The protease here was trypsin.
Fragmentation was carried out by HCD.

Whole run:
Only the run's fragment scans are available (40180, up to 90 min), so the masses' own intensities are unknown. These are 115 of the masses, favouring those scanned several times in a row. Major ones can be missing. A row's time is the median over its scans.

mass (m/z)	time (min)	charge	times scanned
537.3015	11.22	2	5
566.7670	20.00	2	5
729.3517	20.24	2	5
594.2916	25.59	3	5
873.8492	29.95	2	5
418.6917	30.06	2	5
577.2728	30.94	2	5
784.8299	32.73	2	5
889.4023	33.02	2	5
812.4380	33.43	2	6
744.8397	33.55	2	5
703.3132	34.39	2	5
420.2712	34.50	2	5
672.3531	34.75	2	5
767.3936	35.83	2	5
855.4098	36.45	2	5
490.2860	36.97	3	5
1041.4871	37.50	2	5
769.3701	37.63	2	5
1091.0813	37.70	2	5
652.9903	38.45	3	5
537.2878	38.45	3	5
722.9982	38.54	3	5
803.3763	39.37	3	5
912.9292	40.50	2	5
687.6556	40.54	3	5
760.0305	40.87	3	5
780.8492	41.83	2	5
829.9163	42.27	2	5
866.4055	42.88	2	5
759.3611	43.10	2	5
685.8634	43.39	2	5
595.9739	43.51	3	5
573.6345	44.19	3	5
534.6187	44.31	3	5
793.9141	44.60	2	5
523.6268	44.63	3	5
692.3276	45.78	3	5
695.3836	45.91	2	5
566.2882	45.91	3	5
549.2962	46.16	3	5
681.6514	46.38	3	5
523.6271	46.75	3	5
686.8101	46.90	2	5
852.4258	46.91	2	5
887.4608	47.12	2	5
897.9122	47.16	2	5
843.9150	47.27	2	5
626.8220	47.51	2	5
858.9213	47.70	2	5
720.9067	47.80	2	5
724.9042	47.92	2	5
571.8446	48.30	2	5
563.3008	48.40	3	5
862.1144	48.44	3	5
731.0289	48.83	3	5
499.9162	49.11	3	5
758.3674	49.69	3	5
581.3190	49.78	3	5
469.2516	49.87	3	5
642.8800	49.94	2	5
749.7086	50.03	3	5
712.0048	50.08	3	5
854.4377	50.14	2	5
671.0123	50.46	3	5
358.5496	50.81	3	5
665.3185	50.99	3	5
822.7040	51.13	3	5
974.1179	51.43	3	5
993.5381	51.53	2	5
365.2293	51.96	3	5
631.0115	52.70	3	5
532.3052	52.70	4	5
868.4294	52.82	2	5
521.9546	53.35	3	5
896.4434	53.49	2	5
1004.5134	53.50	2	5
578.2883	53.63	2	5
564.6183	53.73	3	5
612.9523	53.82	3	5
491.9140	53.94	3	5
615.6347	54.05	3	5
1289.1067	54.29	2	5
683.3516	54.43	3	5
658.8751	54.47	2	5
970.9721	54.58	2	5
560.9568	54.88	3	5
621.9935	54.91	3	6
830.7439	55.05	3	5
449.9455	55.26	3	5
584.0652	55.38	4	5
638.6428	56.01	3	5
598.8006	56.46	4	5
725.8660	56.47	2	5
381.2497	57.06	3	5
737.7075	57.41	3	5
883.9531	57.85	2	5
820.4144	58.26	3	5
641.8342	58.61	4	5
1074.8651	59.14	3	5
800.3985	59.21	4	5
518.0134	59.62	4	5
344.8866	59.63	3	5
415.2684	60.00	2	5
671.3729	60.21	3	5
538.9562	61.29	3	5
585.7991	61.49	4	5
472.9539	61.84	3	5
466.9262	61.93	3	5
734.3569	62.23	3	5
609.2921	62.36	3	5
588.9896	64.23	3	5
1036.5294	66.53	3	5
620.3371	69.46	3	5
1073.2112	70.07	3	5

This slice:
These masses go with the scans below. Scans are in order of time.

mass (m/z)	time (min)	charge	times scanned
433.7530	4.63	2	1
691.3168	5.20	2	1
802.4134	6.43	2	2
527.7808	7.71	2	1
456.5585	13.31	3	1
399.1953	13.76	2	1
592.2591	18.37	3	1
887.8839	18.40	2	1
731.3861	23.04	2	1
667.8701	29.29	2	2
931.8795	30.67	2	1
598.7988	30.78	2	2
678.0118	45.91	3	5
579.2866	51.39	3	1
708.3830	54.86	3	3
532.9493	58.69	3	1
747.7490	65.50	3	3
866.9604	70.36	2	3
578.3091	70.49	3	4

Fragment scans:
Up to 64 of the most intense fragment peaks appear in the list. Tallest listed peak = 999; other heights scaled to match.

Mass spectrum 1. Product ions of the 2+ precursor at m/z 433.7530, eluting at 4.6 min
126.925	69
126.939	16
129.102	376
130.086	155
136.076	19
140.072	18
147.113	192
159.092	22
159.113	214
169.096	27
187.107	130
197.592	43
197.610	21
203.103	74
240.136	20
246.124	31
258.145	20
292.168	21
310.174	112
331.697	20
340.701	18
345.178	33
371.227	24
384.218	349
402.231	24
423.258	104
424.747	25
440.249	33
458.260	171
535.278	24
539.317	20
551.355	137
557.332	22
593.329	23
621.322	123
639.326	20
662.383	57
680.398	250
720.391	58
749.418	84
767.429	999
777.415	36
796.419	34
ID: VSEKLYK
Certainty: very high
Peak annotations: 147.113: y1, 310.174: y2, 423.258: y3, 551.355: y4, 680.398: y5, 340.701: y5^2+, 767.429: y6, 384.218: y6^2+, 187.107: b2, 557.332: b5, 720.391: b6, 129.102: y1-H2O, 130.086: y1-NH3, 662.383: y5-H2O, 331.697: y5-H2O^2+, 749.418: y6-H2O, 169.096: b2-H2O, 539.317: b5-H2O, 159.113: a2, 424.747: precursor-H2O^2+, 240.136: int(EK-H2O), 258.145: int(EK), 345.178: int(SEK), 371.227: int(EKL), 458.260: int(SEKL), 136.076: imm. Y

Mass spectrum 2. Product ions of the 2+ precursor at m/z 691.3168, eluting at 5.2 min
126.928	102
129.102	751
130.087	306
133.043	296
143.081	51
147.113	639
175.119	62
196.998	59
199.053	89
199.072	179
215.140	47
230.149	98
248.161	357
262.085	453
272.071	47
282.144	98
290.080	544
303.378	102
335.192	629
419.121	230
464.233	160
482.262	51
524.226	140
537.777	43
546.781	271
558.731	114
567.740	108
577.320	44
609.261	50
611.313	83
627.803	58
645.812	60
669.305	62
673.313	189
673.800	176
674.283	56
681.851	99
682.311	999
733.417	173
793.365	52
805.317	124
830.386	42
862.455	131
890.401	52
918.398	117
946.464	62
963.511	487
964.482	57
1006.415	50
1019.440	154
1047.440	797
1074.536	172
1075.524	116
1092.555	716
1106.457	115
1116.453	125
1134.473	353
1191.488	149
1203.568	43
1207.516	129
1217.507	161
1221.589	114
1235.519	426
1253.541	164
ID: C[Carbamidomethyl]EETERLESTK
Certainty: very high
Peak annotations: 147.113: y1, 248.161: y2, 335.192: y3, 464.233: y4, 577.320: y5, 733.417: y6, 862.455: y7, 963.511: y8, 482.262: y8^2+, 1092.555: y9, 546.781: y9^2+, 1221.589: y10, 290.080: b2, 419.121: b3, 805.317: b6, 918.398: b7, 1047.440: b8, 524.226: b8^2+, 1134.473: b9, 567.740: b9^2+, 1235.519: b10, 129.102: y1-H2O, 130.087: y1-NH3, 230.149: y2-H2O, 1074.536: y9-H2O, 1075.524: y9-NH3, 537.777: y9-H2O^2+, 272.071: b2-H2O, 1116.453: b9-H2O, 558.731: b9-H2O^2+, 1217.507: b10-H2O, 609.261: b10-H2O^2+, 133.043: a1, 262.085: a2, 890.401: a7, 1019.440: a8, 682.311: precursor-H2O^2+

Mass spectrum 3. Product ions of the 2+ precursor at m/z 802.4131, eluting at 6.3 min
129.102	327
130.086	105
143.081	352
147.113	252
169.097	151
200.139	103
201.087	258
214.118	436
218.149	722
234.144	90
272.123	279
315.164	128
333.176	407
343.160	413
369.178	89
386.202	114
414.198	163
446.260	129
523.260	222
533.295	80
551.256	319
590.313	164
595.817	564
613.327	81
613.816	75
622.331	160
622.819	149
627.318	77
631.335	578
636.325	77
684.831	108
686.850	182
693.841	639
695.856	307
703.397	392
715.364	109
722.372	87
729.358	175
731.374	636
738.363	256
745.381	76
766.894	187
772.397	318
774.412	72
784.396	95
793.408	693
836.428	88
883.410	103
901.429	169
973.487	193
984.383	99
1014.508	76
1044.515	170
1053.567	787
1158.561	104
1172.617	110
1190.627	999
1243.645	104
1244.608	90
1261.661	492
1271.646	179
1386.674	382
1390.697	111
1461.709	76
ID: AKADMIADGVADLGQK via the M+1 peak
Certainty: low
Peak annotations: 147.113: y1, 631.335: y6, 973.487: y10, 200.139: b2, 386.202: b4, 1158.561: b12, 1271.646: b13, 636.325: b13^2+, 129.102: y1-H2O, 130.086: y1-NH3, 315.164: y3-NH3, 613.327: y6-H2O, 1386.674: y14-NH3, 693.841: y14-NH3^2+, 369.178: b4-NH3, 627.318: b13-H2O^2+, 793.408: precursor-NH3^2+, 272.123: int(DGV), 343.160: int(ADGV), 414.198: int(DLGQ)

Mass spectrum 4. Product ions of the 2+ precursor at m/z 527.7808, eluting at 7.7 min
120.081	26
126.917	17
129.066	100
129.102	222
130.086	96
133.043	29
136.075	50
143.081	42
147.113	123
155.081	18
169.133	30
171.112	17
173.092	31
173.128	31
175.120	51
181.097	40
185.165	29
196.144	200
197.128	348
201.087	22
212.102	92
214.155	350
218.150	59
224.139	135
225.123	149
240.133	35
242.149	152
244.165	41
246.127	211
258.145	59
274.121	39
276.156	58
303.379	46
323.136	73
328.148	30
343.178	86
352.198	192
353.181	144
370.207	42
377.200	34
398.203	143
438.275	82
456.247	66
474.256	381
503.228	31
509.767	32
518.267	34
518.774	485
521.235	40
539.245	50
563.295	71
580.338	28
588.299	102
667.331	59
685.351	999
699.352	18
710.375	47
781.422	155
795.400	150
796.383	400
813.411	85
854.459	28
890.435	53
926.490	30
ID: QIQPNPTEK
Certainty: very high
Peak annotations: 147.113: y1, 276.156: y2, 377.200: y3, 474.256: y4, 588.299: y5, 685.351: y6, 343.178: y6^2+, 813.411: y7, 926.490: y8, 242.149: b2, 370.207: b3, 129.102: y1-H2O, 130.086: y1-NH3, 258.145: y2-H2O, 456.247: y4-H2O, 667.331: y6-H2O, 795.400: y7-H2O, 796.383: y7-NH3, 398.203: y7-H2O^2+, 224.139: b2-H2O, 225.123: b2-NH3, 352.198: b3-H2O, 353.181: b3-NH3, 563.295: b5-H2O, 890.435: b8-H2O, 214.155: a2, 518.774: precursor-H2O^2+, 212.102: int(PN), 328.148: int(PTE), 539.245: int(PNPTE)

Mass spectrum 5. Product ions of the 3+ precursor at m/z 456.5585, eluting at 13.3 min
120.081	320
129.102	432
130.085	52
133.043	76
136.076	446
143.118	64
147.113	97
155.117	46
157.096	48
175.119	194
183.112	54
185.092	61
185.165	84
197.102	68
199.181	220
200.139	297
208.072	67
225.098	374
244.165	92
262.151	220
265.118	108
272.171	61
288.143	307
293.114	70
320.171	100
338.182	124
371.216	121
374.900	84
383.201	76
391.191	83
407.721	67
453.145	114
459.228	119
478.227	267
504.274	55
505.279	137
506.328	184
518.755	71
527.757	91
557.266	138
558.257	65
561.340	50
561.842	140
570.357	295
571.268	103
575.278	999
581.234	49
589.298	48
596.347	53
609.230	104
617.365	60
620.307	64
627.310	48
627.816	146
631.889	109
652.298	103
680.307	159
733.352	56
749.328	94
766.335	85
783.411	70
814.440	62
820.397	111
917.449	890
ID: VKYEC[Carbamidomethyl]LPSESR
Certainty: very high
Peak annotations: 175.119: y1, 262.151: y2, 391.191: y3, 478.227: y4, 575.278: y5, 288.143: y5^2+, 680.307: b5, 557.266: y5-H2O, 558.257: y5-NH3, 453.145: int(YEC[Carbamidomethyl]), 133.043: imm. C(cam), 136.076: imm. Y

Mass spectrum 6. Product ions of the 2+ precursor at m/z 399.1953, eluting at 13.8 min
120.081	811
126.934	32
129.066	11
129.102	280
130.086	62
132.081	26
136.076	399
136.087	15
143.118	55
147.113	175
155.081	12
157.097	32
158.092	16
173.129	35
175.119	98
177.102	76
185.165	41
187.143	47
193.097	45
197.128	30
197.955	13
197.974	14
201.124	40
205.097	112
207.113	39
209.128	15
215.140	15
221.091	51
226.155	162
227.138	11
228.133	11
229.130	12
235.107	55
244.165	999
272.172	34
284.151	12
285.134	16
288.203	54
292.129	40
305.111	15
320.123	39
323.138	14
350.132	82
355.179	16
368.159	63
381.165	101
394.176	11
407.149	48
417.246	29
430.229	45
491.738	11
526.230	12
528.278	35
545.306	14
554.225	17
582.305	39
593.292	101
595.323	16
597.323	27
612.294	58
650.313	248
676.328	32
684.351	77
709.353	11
ID: FGYADPK
Certainty: high
Peak annotations: 147.113: y1, 244.165: y2, 430.229: y4, 593.292: y5, 650.313: y6, 205.097: b2, 368.159: b3, 554.225: b5, 129.102: y1-H2O, 130.086: y1-NH3, 226.155: y2-H2O, 227.138: y2-NH3, 177.102: a2, 526.230: a5, 193.097: int(GY-CO), 207.113: int(YA-CO), 221.091: int(GY), 235.107: int(YA), 292.129: int(GYA), 350.132: int(YAD), 120.081: imm. F, 136.076: imm. Y

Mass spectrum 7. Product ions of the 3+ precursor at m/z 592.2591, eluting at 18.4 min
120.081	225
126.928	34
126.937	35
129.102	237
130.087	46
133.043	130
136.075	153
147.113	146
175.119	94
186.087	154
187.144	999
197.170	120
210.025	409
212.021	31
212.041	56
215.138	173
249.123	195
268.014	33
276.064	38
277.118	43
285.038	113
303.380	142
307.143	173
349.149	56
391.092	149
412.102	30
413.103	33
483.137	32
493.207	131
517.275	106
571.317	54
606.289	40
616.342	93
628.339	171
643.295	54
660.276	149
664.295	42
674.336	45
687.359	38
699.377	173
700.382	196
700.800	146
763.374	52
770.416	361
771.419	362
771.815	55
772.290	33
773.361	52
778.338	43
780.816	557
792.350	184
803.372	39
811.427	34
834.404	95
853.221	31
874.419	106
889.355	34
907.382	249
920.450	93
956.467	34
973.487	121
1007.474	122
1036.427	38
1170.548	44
ID: TLC[Carbamidomethyl]DDYSKGEIGEC[Carbamidomethyl]K
Certainty: very high
Peak annotations: 147.113: y1, 307.143: y2, 493.207: y4, 606.289: y5, 792.350: y7, 920.450: y8, 1007.474: y9, 1170.548: y10, 643.295: y11^2+, 700.800: y12^2+, 780.816: y13^2+, 215.138: b2, 129.102: y1-H2O, 130.087: y1-NH3, 771.815: y13-H2O^2+, 187.144: a2, 391.092: int(C[Carbamidomethyl]DD), 133.043: imm. C(cam), 136.075: imm. Y
Probably mixed in: ANYAM[Oxidation]VGDAVR, charge 2, m/z 591.78; its peaks: 175.119: y1, 186.087: b2, 349.149: b3, 517.275: y5, 616.342: y6, 763.374: y7

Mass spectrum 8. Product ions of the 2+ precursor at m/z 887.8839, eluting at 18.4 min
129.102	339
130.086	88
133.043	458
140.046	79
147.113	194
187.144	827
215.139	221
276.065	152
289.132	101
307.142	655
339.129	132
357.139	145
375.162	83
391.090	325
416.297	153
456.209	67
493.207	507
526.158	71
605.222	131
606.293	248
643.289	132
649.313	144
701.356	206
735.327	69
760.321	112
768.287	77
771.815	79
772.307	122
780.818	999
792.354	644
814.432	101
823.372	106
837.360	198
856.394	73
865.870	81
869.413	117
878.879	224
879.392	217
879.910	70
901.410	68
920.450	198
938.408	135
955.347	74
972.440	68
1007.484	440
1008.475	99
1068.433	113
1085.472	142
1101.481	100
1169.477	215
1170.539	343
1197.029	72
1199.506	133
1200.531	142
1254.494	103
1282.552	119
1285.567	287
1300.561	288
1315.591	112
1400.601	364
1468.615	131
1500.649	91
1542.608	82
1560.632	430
The same neutral mass as scan 7, in a different charge state and at about the same time. The peaks in common include scan 7's y4, y5, y7, y8, y9, y10, y11^2+ and y13^2+.
ID: TLC[Carbamidomethyl]DDYSKGEIGEC[Carbamidomethyl]K
Certainty: very high
Peak annotations: 147.113: y1, 307.142: y2, 493.207: y4, 606.293: y5, 735.327: y6, 792.354: y7, 920.450: y8, 1007.484: y9, 1170.539: y10, 1285.567: y11, 643.289: y11^2+, 1400.601: y12, 1560.632: y13, 780.818: y13^2+, 837.360: y14^2+, 215.139: b2, 605.222: b5, 768.287: b6, 1169.477: b10, 1282.552: b11, 1468.615: b13, 129.102: y1-H2O, 130.086: y1-NH3, 289.132: y2-H2O, 1542.608: y13-H2O, 771.815: y13-H2O^2+, 772.307: y13-NH3^2+, 187.144: a2, 878.879: precursor-H2O^2+, 276.065: int(C[Carbamidomethyl]D), 391.090: int(C[Carbamidomethyl]DD), 133.043: imm. C(cam)

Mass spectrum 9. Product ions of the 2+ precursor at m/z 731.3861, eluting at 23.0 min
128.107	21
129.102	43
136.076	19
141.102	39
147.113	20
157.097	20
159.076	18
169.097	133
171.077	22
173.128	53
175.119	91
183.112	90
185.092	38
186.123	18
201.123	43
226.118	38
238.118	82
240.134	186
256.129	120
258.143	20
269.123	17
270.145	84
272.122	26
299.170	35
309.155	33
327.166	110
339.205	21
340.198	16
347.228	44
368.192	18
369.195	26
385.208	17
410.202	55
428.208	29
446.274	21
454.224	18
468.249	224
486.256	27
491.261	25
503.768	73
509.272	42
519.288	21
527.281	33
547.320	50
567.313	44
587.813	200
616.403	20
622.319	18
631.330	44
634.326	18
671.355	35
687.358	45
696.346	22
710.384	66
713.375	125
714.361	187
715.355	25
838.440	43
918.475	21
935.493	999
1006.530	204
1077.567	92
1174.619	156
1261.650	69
ID: VTSPAAPQYTATVR
Certainty: very high
Peak annotations: 175.119: y1, 446.274: y4, 547.320: y5, 710.384: y6, 838.440: y7, 935.493: y8, 468.249: y8^2+, 1006.530: y9, 503.768: y9^2+, 1077.567: y10, 1174.619: y11, 587.813: y11^2+, 1261.650: y12, 631.330: y12^2+, 201.123: b2, 385.208: b4, 527.281: b6, 622.319: y12-H2O^2+, 183.112: b2-H2O, 270.145: b3-H2O, 509.272: b6-H2O, 173.128: a2, 141.102: int(PA-CO), 157.097: int(SP-CO), 169.097: int(PA), 185.092: int(SP), 226.118: int(PQ), 238.118: int(SPA-H2O), 240.134: int(PAA), 256.129: int(SPA), 327.166: int(SPAA), 368.192: int(AAPQ), 136.076: imm. Y

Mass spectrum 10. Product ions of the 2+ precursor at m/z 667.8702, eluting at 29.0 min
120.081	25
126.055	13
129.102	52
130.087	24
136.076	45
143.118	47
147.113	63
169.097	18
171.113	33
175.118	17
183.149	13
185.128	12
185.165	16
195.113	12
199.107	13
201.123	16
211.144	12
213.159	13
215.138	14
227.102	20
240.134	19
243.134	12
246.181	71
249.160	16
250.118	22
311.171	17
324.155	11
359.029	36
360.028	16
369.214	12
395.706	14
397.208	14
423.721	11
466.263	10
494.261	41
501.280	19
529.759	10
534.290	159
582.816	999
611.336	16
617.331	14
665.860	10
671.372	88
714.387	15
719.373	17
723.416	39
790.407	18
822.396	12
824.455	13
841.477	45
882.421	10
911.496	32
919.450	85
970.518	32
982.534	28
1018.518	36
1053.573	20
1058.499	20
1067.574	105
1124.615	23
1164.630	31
ID: AVPPEGLPQAEVK
Certainty: very high
Peak annotations: 147.113: y1, 246.181: y2, 671.372: y6, 841.477: y8, 970.518: y9, 1067.574: y10, 534.290: y10^2+, 1164.630: y11, 582.816: y11^2+, 171.113: b2, 494.261: b5, 129.102: y1-H2O, 130.087: y1-NH3, 824.455: y8-NH3, 143.118: a2, 466.263: a5, 183.149: int(LP-CO), 195.113: int(PP), 199.107: int(PE-CO), 211.144: int(LP), 227.102: int(PE), 324.155: int(PPE), 397.208: int(PEGL)

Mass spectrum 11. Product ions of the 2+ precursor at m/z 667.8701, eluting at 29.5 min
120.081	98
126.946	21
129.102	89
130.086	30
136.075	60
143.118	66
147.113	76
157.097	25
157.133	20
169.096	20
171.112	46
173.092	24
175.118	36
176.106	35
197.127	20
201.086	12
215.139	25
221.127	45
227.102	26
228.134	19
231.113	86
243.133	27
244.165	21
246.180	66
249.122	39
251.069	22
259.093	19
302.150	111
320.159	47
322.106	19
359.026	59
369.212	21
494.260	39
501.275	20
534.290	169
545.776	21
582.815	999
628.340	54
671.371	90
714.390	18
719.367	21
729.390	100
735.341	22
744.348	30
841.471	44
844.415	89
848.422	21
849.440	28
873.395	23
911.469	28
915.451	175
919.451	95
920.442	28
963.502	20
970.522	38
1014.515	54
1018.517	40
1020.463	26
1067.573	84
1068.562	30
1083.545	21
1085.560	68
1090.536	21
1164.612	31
The same precursor as scan 10. Shared peaks include scan 10's y1, y2, y6, y8, y9, y10, y10^2+ and y11^2+.
ID: AVPPEGLPQAEVK
Certainty: very high
Peak annotations: 147.113: y1, 246.180: y2, 671.371: y6, 841.471: y8, 970.522: y9, 1067.573: y10, 534.290: y10^2+, 582.815: y11^2+, 171.112: b2, 494.260: b5, 129.102: y1-H2O, 130.086: y1-NH3, 143.118: a2, 173.092: int(AE-CO), 197.127: int(VP), 201.086: int(AE), 227.102: int(PE)
Probably mixed in: FTAVADTPENLR, charge 2, m/z 667.34; its peaks: 175.118: y1, 249.122: b2, 320.159: b3, 628.340: y5, 729.390: y6, 844.415: y7, 915.451: y8, 1014.515: y9, 1085.560: y10

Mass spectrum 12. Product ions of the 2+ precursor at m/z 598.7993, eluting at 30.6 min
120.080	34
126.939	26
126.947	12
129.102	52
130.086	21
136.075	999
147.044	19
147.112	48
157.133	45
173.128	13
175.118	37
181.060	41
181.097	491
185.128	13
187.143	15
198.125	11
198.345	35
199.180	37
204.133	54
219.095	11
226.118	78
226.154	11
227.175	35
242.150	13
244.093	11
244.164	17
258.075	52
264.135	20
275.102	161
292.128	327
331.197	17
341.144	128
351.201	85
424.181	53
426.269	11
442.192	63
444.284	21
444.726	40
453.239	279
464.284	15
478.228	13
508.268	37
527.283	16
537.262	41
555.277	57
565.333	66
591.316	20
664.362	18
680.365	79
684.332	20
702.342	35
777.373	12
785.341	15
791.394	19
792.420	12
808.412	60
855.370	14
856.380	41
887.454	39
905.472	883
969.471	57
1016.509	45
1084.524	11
ID: YQPQDTIFGK
Certainty: very high
Peak annotations: 147.112: y1, 204.133: y2, 351.201: y3, 464.284: y4, 565.333: y5, 680.365: y6, 808.412: y7, 905.472: y8, 453.239: y8^2+, 292.128: b2, 129.102: y1-H2O, 130.086: y1-NH3, 791.394: y7-NH3, 887.454: y8-H2O, 444.726: y8-NH3^2+, 1016.509: y9-NH3, 508.268: y9-H2O^2+, 275.102: b2-NH3, 264.135: a2, 198.125: int(QP-CO), 226.118: int(QP), 244.093: int(QD), 341.144: int(PQD), 442.192: int(PQDT), 555.277: int(PQDTI), 702.342: int(PQDTIF), 120.080: imm. F, 136.075: imm. Y

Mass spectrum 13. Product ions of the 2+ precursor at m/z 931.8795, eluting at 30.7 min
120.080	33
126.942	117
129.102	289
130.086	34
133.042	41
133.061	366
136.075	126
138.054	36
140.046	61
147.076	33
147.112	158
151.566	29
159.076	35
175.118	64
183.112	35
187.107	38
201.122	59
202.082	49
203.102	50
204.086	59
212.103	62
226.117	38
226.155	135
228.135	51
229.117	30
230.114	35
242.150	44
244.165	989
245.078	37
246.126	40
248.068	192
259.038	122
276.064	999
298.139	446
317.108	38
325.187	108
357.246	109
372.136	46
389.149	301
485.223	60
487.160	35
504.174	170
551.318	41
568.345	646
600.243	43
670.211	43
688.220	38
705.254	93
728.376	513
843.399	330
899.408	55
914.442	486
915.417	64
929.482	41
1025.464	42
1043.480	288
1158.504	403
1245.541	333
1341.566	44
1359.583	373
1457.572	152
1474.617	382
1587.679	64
ID: DC[Carbamidomethyl]LDNSDEADC[Carbamidomethyl]PNLPK
Certainty: moderate
Peak annotations: 147.112: y1, 244.165: y2, 357.246: y3, 568.345: y5, 728.376: y6, 843.399: y7, 914.442: y8, 1043.480: y9, 1158.504: y10, 1245.541: y11, 1359.583: y12, 1474.617: y13, 1587.679: y14, 276.064: b2, 389.149: b3, 504.174: b4, 705.254: b6, 129.102: y1-H2O, 130.086: y1-NH3, 226.155: y2-H2O, 551.318: y5-NH3, 1025.464: y9-H2O, 1341.566: y12-H2O, 1457.572: y13-NH3, 688.220: b6-NH3, 248.068: a2, 201.122: int(LD-CO), 202.082: int(NS), 212.103: int(PN), 228.135: int(NL), 229.117: int(LD), 245.078: int(DE), 317.108: int(DNS), 325.187: int(PNL), 372.136: int(C[Carbamidomethyl]PN), 487.160: int(DC[Carbamidomethyl]PN), 133.042: imm. C(cam)

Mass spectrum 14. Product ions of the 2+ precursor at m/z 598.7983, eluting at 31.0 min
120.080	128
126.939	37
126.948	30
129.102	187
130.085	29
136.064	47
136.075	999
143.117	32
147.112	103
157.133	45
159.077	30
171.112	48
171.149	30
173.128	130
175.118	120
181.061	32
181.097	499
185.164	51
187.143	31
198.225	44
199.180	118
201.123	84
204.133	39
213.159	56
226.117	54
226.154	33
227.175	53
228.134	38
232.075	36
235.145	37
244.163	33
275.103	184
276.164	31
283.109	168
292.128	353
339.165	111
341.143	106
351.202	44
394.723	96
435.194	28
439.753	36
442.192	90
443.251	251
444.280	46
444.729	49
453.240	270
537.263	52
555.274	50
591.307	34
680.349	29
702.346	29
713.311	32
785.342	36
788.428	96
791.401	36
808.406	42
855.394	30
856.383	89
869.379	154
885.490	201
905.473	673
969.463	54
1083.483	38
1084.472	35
Same precursor as scan 12 and at about the same time. The peaks in common include scan 12's b2, y1, y2, y3, y6, y7, y8 and y8^2+.
ID: YQPQDTIFGK
Certainty: high
Peak annotations: 147.112: y1, 204.133: y2, 351.202: y3, 680.349: y6, 808.406: y7, 905.473: y8, 453.240: y8^2+, 292.128: b2, 129.102: y1-H2O, 130.085: y1-NH3, 791.401: y7-NH3, 444.729: y8-NH3^2+, 275.103: b2-NH3, 226.117: int(QP), 341.143: int(PQD), 442.192: int(PQDT), 555.274: int(PQDTI), 702.346: int(PQDTIF), 120.080: imm. F, 136.075: imm. Y

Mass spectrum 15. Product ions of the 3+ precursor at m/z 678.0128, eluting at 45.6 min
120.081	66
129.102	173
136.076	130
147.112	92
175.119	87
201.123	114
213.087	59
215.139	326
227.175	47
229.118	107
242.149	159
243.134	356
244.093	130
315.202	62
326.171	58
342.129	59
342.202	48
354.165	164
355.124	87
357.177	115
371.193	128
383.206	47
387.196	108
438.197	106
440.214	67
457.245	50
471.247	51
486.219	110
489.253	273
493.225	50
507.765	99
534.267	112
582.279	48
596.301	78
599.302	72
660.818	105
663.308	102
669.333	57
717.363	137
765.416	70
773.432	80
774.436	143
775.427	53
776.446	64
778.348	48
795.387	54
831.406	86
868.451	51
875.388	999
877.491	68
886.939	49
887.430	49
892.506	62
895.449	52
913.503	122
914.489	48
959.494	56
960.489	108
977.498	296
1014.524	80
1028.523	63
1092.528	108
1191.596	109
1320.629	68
ID: IEQDIIEVDPDTKEM[Oxidation]LK
Certainty: very high
Peak annotations: 147.112: y1, 765.416: y6, 383.206: y6^2+, 977.498: y8, 489.253: y8^2+, 1092.528: y9, 1191.596: y10, 596.301: y10^2+, 1320.629: y11, 660.818: y11^2+, 717.363: y12^2+, 831.406: y14^2+, 895.449: y15^2+, 243.134: b2, 371.193: b3, 486.219: b4, 599.302: b5, 129.102: y1-H2O, 913.503: y8-CH4SO, 959.494: y8-H2O, 1028.523: y9-CH4SO, 886.939: y15-NH3^2+, 354.165: b3-NH3, 582.279: b5-NH3, 215.139: a2, 201.123: int(DI-CO), 213.087: int(DP), 227.175: int(II), 229.118: int(DI), 244.093: int(QD), 342.202: int(DII), 357.177: int(QDI), 471.247: int(DIIE)

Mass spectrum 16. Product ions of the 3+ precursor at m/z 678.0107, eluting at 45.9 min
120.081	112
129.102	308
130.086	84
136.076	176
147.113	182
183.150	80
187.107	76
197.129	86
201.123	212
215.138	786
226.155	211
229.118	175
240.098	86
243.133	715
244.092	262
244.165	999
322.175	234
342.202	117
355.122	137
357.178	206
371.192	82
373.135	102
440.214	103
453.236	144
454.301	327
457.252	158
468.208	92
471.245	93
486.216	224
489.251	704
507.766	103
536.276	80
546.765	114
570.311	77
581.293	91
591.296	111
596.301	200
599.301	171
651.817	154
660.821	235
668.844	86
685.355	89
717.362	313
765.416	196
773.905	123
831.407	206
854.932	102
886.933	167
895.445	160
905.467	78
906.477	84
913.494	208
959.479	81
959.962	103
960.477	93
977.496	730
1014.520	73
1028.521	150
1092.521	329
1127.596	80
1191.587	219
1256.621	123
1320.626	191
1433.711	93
The same precursor as scan 15 and at about the same time. Recurring here: that scan's y8^2+, y9, y10, y10^2+, y11, y11^2+, y12^2+ and y15^2+.
ID: IEQDIIEVDPDTKEM[Oxidation]LK
Certainty: very high
Peak annotations: 147.113: y1, 536.276: y4, 765.416: y6, 977.496: y8, 489.251: y8^2+, 1092.521: y9, 546.765: y9^2+, 1191.587: y10, 596.301: y10^2+, 1320.626: y11, 660.821: y11^2+, 1433.711: y12, 717.362: y12^2+, 773.905: y13^2+, 895.445: y15^2+, 959.962: y16^2+, 243.133: b2, 371.192: b3, 486.216: b4, 599.301: b5, 129.102: y1-H2O, 130.086: y1-NH3, 913.494: y8-CH4SO, 959.479: y8-H2O, 960.477: y8-NH3, 457.252: y8-CH4SO^2+, 1028.521: y9-CH4SO, 1127.596: y10-CH4SO, 651.817: y11-H2O^2+, 468.208: b4-H2O, 581.293: b5-H2O, 215.138: a2, 201.123: int(DI-CO), 229.118: int(DI), 244.092: int(QD), 342.202: int(DII), 355.122: int(EQD-H2O), 357.178: int(QDI), 373.135: int(EQD), 471.245: int(DIIE)

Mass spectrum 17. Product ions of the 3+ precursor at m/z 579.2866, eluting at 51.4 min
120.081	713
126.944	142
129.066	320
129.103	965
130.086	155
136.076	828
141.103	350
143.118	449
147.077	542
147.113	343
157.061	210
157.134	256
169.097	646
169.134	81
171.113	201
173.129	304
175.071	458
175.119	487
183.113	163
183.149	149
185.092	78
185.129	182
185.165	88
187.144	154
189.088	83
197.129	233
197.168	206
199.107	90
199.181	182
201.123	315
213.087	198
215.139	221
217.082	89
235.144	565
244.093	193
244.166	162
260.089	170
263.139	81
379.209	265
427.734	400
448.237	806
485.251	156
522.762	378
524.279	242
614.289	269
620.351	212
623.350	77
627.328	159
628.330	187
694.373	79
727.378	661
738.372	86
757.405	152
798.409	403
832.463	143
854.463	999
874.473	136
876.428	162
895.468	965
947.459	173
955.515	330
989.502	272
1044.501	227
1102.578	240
ID: SSSSGDLFTPHQAFVR
Certainty: very high
Peak annotations: 175.119: y1, 620.351: y5, 757.405: y6, 379.209: y6^2+, 854.463: y7, 427.734: y7^2+, 955.515: y8, 1102.578: y9, 175.071: b2, 157.061: b2-H2O, 244.093: b3-H2O, 147.077: a2, 260.089: int(SGD), 120.081: imm. F

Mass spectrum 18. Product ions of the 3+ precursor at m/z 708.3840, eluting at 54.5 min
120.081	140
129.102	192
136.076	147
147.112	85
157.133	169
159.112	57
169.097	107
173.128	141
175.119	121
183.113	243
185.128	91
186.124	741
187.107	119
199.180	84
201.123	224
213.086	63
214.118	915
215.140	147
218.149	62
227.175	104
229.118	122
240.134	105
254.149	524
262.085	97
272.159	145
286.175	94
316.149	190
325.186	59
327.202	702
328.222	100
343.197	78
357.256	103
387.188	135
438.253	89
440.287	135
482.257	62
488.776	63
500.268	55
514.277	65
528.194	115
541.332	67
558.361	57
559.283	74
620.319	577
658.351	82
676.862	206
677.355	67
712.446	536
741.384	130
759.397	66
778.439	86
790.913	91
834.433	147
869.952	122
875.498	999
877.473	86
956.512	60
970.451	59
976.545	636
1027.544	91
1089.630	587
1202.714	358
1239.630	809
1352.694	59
ID: VTAIASVELPDAEDPKNVVR
Certainty: moderate
Close rivals: VTALASVELPDAEDPKNVVR - very low
Peak annotations (top candidate): 175.119: y1, 712.446: y6, 956.512: y8, 1027.544: y9, 514.277: y9^2+, 1239.630: y11, 620.319: y11^2+, 676.862: y12^2+, 741.384: y13^2+, 790.913: y14^2+, 834.433: y15^2+, 869.952: y16^2+, 201.123: b2, 272.159: b3, 183.113: b2-H2O, 254.149: b3-H2O, 173.128: a2, 286.175: int(TAI), 316.149: int(SVE), 343.197: int(AIAS), 387.188: int(ASVE), 528.194: int(PDAED)
Probably mixed in: NVIITPGYGLAVAK, charge 2, m/z 708.42; its peaks: 147.112: y1, 214.118: b2, 218.149: y2, 327.202: b3, 440.287: b4, 541.332: b5, 558.361: y6, 778.439: y8, 875.498: y9, 976.545: y10, 1089.630: y11, 1202.714: y12

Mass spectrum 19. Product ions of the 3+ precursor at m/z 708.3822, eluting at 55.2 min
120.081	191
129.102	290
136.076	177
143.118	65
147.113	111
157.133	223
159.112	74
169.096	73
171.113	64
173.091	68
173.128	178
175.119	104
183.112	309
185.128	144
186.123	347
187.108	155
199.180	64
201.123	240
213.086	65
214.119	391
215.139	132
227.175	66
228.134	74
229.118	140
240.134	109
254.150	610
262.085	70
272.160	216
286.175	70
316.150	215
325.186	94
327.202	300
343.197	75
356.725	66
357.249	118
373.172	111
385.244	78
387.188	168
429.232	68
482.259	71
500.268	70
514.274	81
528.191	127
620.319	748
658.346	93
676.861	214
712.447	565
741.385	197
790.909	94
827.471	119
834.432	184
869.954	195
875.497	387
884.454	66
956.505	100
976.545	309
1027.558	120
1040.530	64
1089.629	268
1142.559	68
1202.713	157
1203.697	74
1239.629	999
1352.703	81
ID: VTAIASVELPDAEDPKNVVR
Certainty: moderate
Close rivals: VTALASVELPDAEDPKNVVR - very low
Peak annotations (top candidate): 175.119: y1, 712.447: y6, 356.725: y6^2+, 827.471: y7, 956.505: y8, 1027.558: y9, 514.274: y9^2+, 1239.629: y11, 620.319: y11^2+, 1352.703: y12, 676.861: y12^2+, 741.385: y13^2+, 790.909: y14^2+, 834.432: y15^2+, 869.954: y16^2+, 201.123: b2, 272.160: b3, 385.244: b4, 183.112: b2-H2O, 254.150: b3-H2O, 173.128: a2, 357.249: a4, 157.133: int(AI-CO), 159.112: int(SV-CO), 169.096: int(SV-H2O), 173.091: int(TA), 185.128: int(AI), 186.123: int(NV-CO), 187.108: int(SV), 213.086: int(PD), 214.119: int(NV), 229.118: int(VE), 286.175: int(TAI), 316.150: int(SVE), 343.197: int(AIAS), 387.188: int(ASVE), 429.232: int(SVEL), 528.191: int(PDAED)

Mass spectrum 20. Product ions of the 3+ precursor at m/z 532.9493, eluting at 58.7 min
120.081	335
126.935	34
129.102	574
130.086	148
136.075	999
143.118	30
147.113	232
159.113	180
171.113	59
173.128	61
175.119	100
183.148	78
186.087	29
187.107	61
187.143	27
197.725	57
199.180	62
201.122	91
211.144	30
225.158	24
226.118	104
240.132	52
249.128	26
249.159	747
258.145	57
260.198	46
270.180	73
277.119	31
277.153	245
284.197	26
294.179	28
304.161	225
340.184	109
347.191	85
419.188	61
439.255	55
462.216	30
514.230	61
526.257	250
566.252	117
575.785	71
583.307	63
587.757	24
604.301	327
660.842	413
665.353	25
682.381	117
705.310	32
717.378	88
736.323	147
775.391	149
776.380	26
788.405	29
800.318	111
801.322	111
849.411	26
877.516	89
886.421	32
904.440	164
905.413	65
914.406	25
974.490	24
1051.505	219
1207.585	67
ID: YLLGVFENKADAEK
Certainty: very high
Peak annotations: 147.113: y1, 347.191: y3, 462.216: y4, 775.391: y7, 904.440: y8, 1051.505: y9, 526.257: y9^2+, 575.785: y10^2+, 1207.585: y11, 604.301: y11^2+, 660.842: y12^2+, 717.378: y13^2+, 277.153: b2, 129.102: y1-H2O, 130.086: y1-NH3, 258.145: y2-H2O, 886.421: y8-H2O, 249.159: a2, 143.118: int(LG-CO), 171.113: int(LG), 270.180: int(LGV), 277.119: int(FE), 284.197: int(LLG), 120.081: imm. F, 136.075: imm. Y
Probably mixed in: DKPLEVLSM[Oxidation]FDER, charge 3, m/z 532.26; its peaks: 175.119: y1, 304.161: y2, 419.188: y3, 566.252: y4, 583.307: b5, 800.318: y6

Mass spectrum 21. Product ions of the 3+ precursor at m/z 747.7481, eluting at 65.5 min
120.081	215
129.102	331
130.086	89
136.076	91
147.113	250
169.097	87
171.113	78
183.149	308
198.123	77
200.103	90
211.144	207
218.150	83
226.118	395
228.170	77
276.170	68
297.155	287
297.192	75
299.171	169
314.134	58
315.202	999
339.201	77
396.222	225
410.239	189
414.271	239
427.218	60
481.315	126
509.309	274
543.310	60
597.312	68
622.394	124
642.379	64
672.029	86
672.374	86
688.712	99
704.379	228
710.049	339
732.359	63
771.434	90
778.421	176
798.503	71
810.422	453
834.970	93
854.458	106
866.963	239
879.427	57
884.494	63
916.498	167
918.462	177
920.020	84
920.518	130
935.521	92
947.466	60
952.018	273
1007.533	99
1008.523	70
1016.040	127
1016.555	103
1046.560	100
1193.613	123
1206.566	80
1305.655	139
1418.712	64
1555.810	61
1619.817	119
ID: LPQAVLPDTIFKM[Oxidation]EVEVPAK
Certainty: very high
Peak annotations: 147.113: y1, 218.150: y2, 315.202: y3, 414.271: y4, 543.310: y5, 642.379: y6, 771.434: y7, 918.462: y8, 1046.560: y9, 1193.613: y10, 597.312: y10^2+, 704.379: y12^2+, 1619.817: y14, 810.422: y14^2+, 866.963: y15^2+, 916.498: y16^2+, 952.018: y17^2+, 1016.040: y18^2+, 710.049: y19^3+, 211.144: b2, 339.201: b3, 410.239: b4, 509.309: b5, 622.394: b6, 935.521: b9, 129.102: y1-H2O, 130.086: y1-NH3, 297.192: y3-H2O, 854.458: y8-CH4SO, 778.421: y14-CH4SO^2+, 834.970: y15-CH4SO^2+, 884.494: y16-CH4SO^2+, 920.020: y17-CH4SO^2+, 1007.533: y18-NH3^2+, 183.149: a2, 481.315: a5, 169.097: int(PA), 171.113: int(AV), 198.123: int(PQ-CO), 200.103: int(QA), 226.118: int(PQ), 276.170: int(FK), 297.155: int(PQA), 299.171: int(QAV), 314.134: int(PDT), 396.222: int(PQAV), 427.218: int(LPDT), 120.081: imm. F, 920.518: y17-CH4SO^2+ isotope

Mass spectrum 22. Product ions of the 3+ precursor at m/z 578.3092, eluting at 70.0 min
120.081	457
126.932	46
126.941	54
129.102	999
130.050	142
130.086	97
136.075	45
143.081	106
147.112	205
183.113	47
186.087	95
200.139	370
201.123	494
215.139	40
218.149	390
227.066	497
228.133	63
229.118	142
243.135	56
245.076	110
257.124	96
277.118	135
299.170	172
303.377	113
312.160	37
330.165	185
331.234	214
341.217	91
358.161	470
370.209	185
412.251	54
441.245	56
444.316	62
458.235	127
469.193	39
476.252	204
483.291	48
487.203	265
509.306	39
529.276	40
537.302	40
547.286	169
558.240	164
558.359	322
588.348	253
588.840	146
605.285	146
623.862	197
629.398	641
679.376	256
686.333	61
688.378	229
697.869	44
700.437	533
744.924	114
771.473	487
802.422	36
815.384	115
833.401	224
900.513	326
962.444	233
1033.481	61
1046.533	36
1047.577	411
ID: [Acetyl]-SDLEAKFEAAANLIAK
Certainty: very high
Peak annotations: 147.112: y1, 218.149: y2, 331.234: y3, 444.316: y4, 558.359: y5, 629.398: y6, 700.437: y7, 771.473: y8, 900.513: y9, 1047.577: y10, 588.348: y11^2+, 623.862: y12^2+, 688.378: y13^2+, 744.924: y14^2+, 130.050: b1, 245.076: b2, 358.161: b3, 487.203: b4, 558.240: b5, 686.333: b6, 833.401: b7, 962.444: b8, 1033.481: b9, 129.102: y1-H2O, 130.086: y1-NH3, 200.139: y2-H2O, 201.123: y2-NH3, 679.376: y13-H2O^2+, 227.066: b2-H2O, 469.193: b4-H2O, 815.384: b7-H2O, 330.165: a3, 143.081: int(AA), 186.087: int(AN), 215.139: int(LE-CO), 228.133: int(NL), 229.118: int(DL), 243.135: int(LE), 257.124: int(AAN), 277.118: int(FE), 299.170: int(ANL), 341.217: int(NLI), 370.209: int(AANL), 412.251: int(ANLI), 476.252: int(EAKF), 120.081: imm. F

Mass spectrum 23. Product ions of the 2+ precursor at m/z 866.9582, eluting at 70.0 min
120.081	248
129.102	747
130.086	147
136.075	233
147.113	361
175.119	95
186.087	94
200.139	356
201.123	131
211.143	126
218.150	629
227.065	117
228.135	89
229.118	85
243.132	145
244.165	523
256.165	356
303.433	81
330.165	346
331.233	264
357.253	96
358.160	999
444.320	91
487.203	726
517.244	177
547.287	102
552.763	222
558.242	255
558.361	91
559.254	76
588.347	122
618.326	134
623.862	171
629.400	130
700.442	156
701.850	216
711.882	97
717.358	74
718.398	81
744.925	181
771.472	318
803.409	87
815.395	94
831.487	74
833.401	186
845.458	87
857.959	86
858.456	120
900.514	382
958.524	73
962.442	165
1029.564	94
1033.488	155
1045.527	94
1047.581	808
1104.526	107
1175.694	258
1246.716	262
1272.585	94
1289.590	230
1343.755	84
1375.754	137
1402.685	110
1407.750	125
The same neutral mass as scan 22, in a different charge state and at about the same time. Shared peaks include scan 22's y6, y7, y8, y9, y10, y11^2+, y12^2+ and y14^2+.
ID: [Acetyl]-SDLEAKFEAAANLIAK
Certainty: very high
Peak annotations: 147.113: y1, 218.150: y2, 331.233: y3, 444.320: y4, 558.361: y5, 629.400: y6, 700.442: y7, 771.472: y8, 900.514: y9, 1047.581: y10, 1175.694: y11, 588.347: y11^2+, 1246.716: y12, 623.862: y12^2+, 1375.754: y13, 744.925: y14^2+, 358.160: b3, 487.203: b4, 558.242: b5, 833.401: b7, 962.442: b8, 1033.488: b9, 517.244: b9^2+, 1104.526: b10, 552.763: b10^2+, 1289.590: b12, 1402.685: b13, 701.850: b13^2+, 129.102: y1-H2O, 130.086: y1-NH3, 200.139: y2-H2O, 201.123: y2-NH3, 1029.564: y10-H2O, 227.065: b2-H2O, 815.395: b7-H2O, 1272.585: b12-NH3, 330.165: a3, 857.959: precursor-H2O^2+, 858.456: precursor-NH3^2+, 186.087: int(AN), 228.135: int(NL), 229.118: int(DL), 243.132: int(LE), 120.081: imm. F

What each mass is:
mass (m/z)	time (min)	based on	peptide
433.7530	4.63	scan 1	VSEKLYK
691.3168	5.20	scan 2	C[Carbamidomethyl]EETERLESTK
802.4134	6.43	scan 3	AKADMIADGVADLGQK via the M+1 peak (uncertain)
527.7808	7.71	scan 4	QIQPNPTEK
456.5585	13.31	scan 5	VKYEC[Carbamidomethyl]LPSESR
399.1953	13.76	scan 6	FGYADPK
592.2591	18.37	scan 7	TLC[Carbamidomethyl]DDYSKGEIGEC[Carbamidomethyl]K
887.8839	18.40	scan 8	TLC[Carbamidomethyl]DDYSKGEIGEC[Carbamidomethyl]K
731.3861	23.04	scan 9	VTSPAAPQYTATVR
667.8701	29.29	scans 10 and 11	AVPPEGLPQAEVK
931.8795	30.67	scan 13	DC[Carbamidomethyl]LDNSDEADC[Carbamidomethyl]PNLPK (uncertain)
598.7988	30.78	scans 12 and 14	YQPQDTIFGK
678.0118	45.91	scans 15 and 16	IEQDIIEVDPDTKEM[Oxidation]LK
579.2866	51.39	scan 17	SSSSGDLFTPHQAFVR
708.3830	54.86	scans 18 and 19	VTAIASVELPDAEDPKNVVR (I or L uncertain)
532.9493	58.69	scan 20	YLLGVFENKADAEK
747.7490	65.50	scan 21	LPQAVLPDTIFKM[Oxidation]EVEVPAK
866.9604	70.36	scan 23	[Acetyl]-SDLEAKFEAAANLIAK
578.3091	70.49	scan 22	[Acetyl]-SDLEAKFEAAANLIAK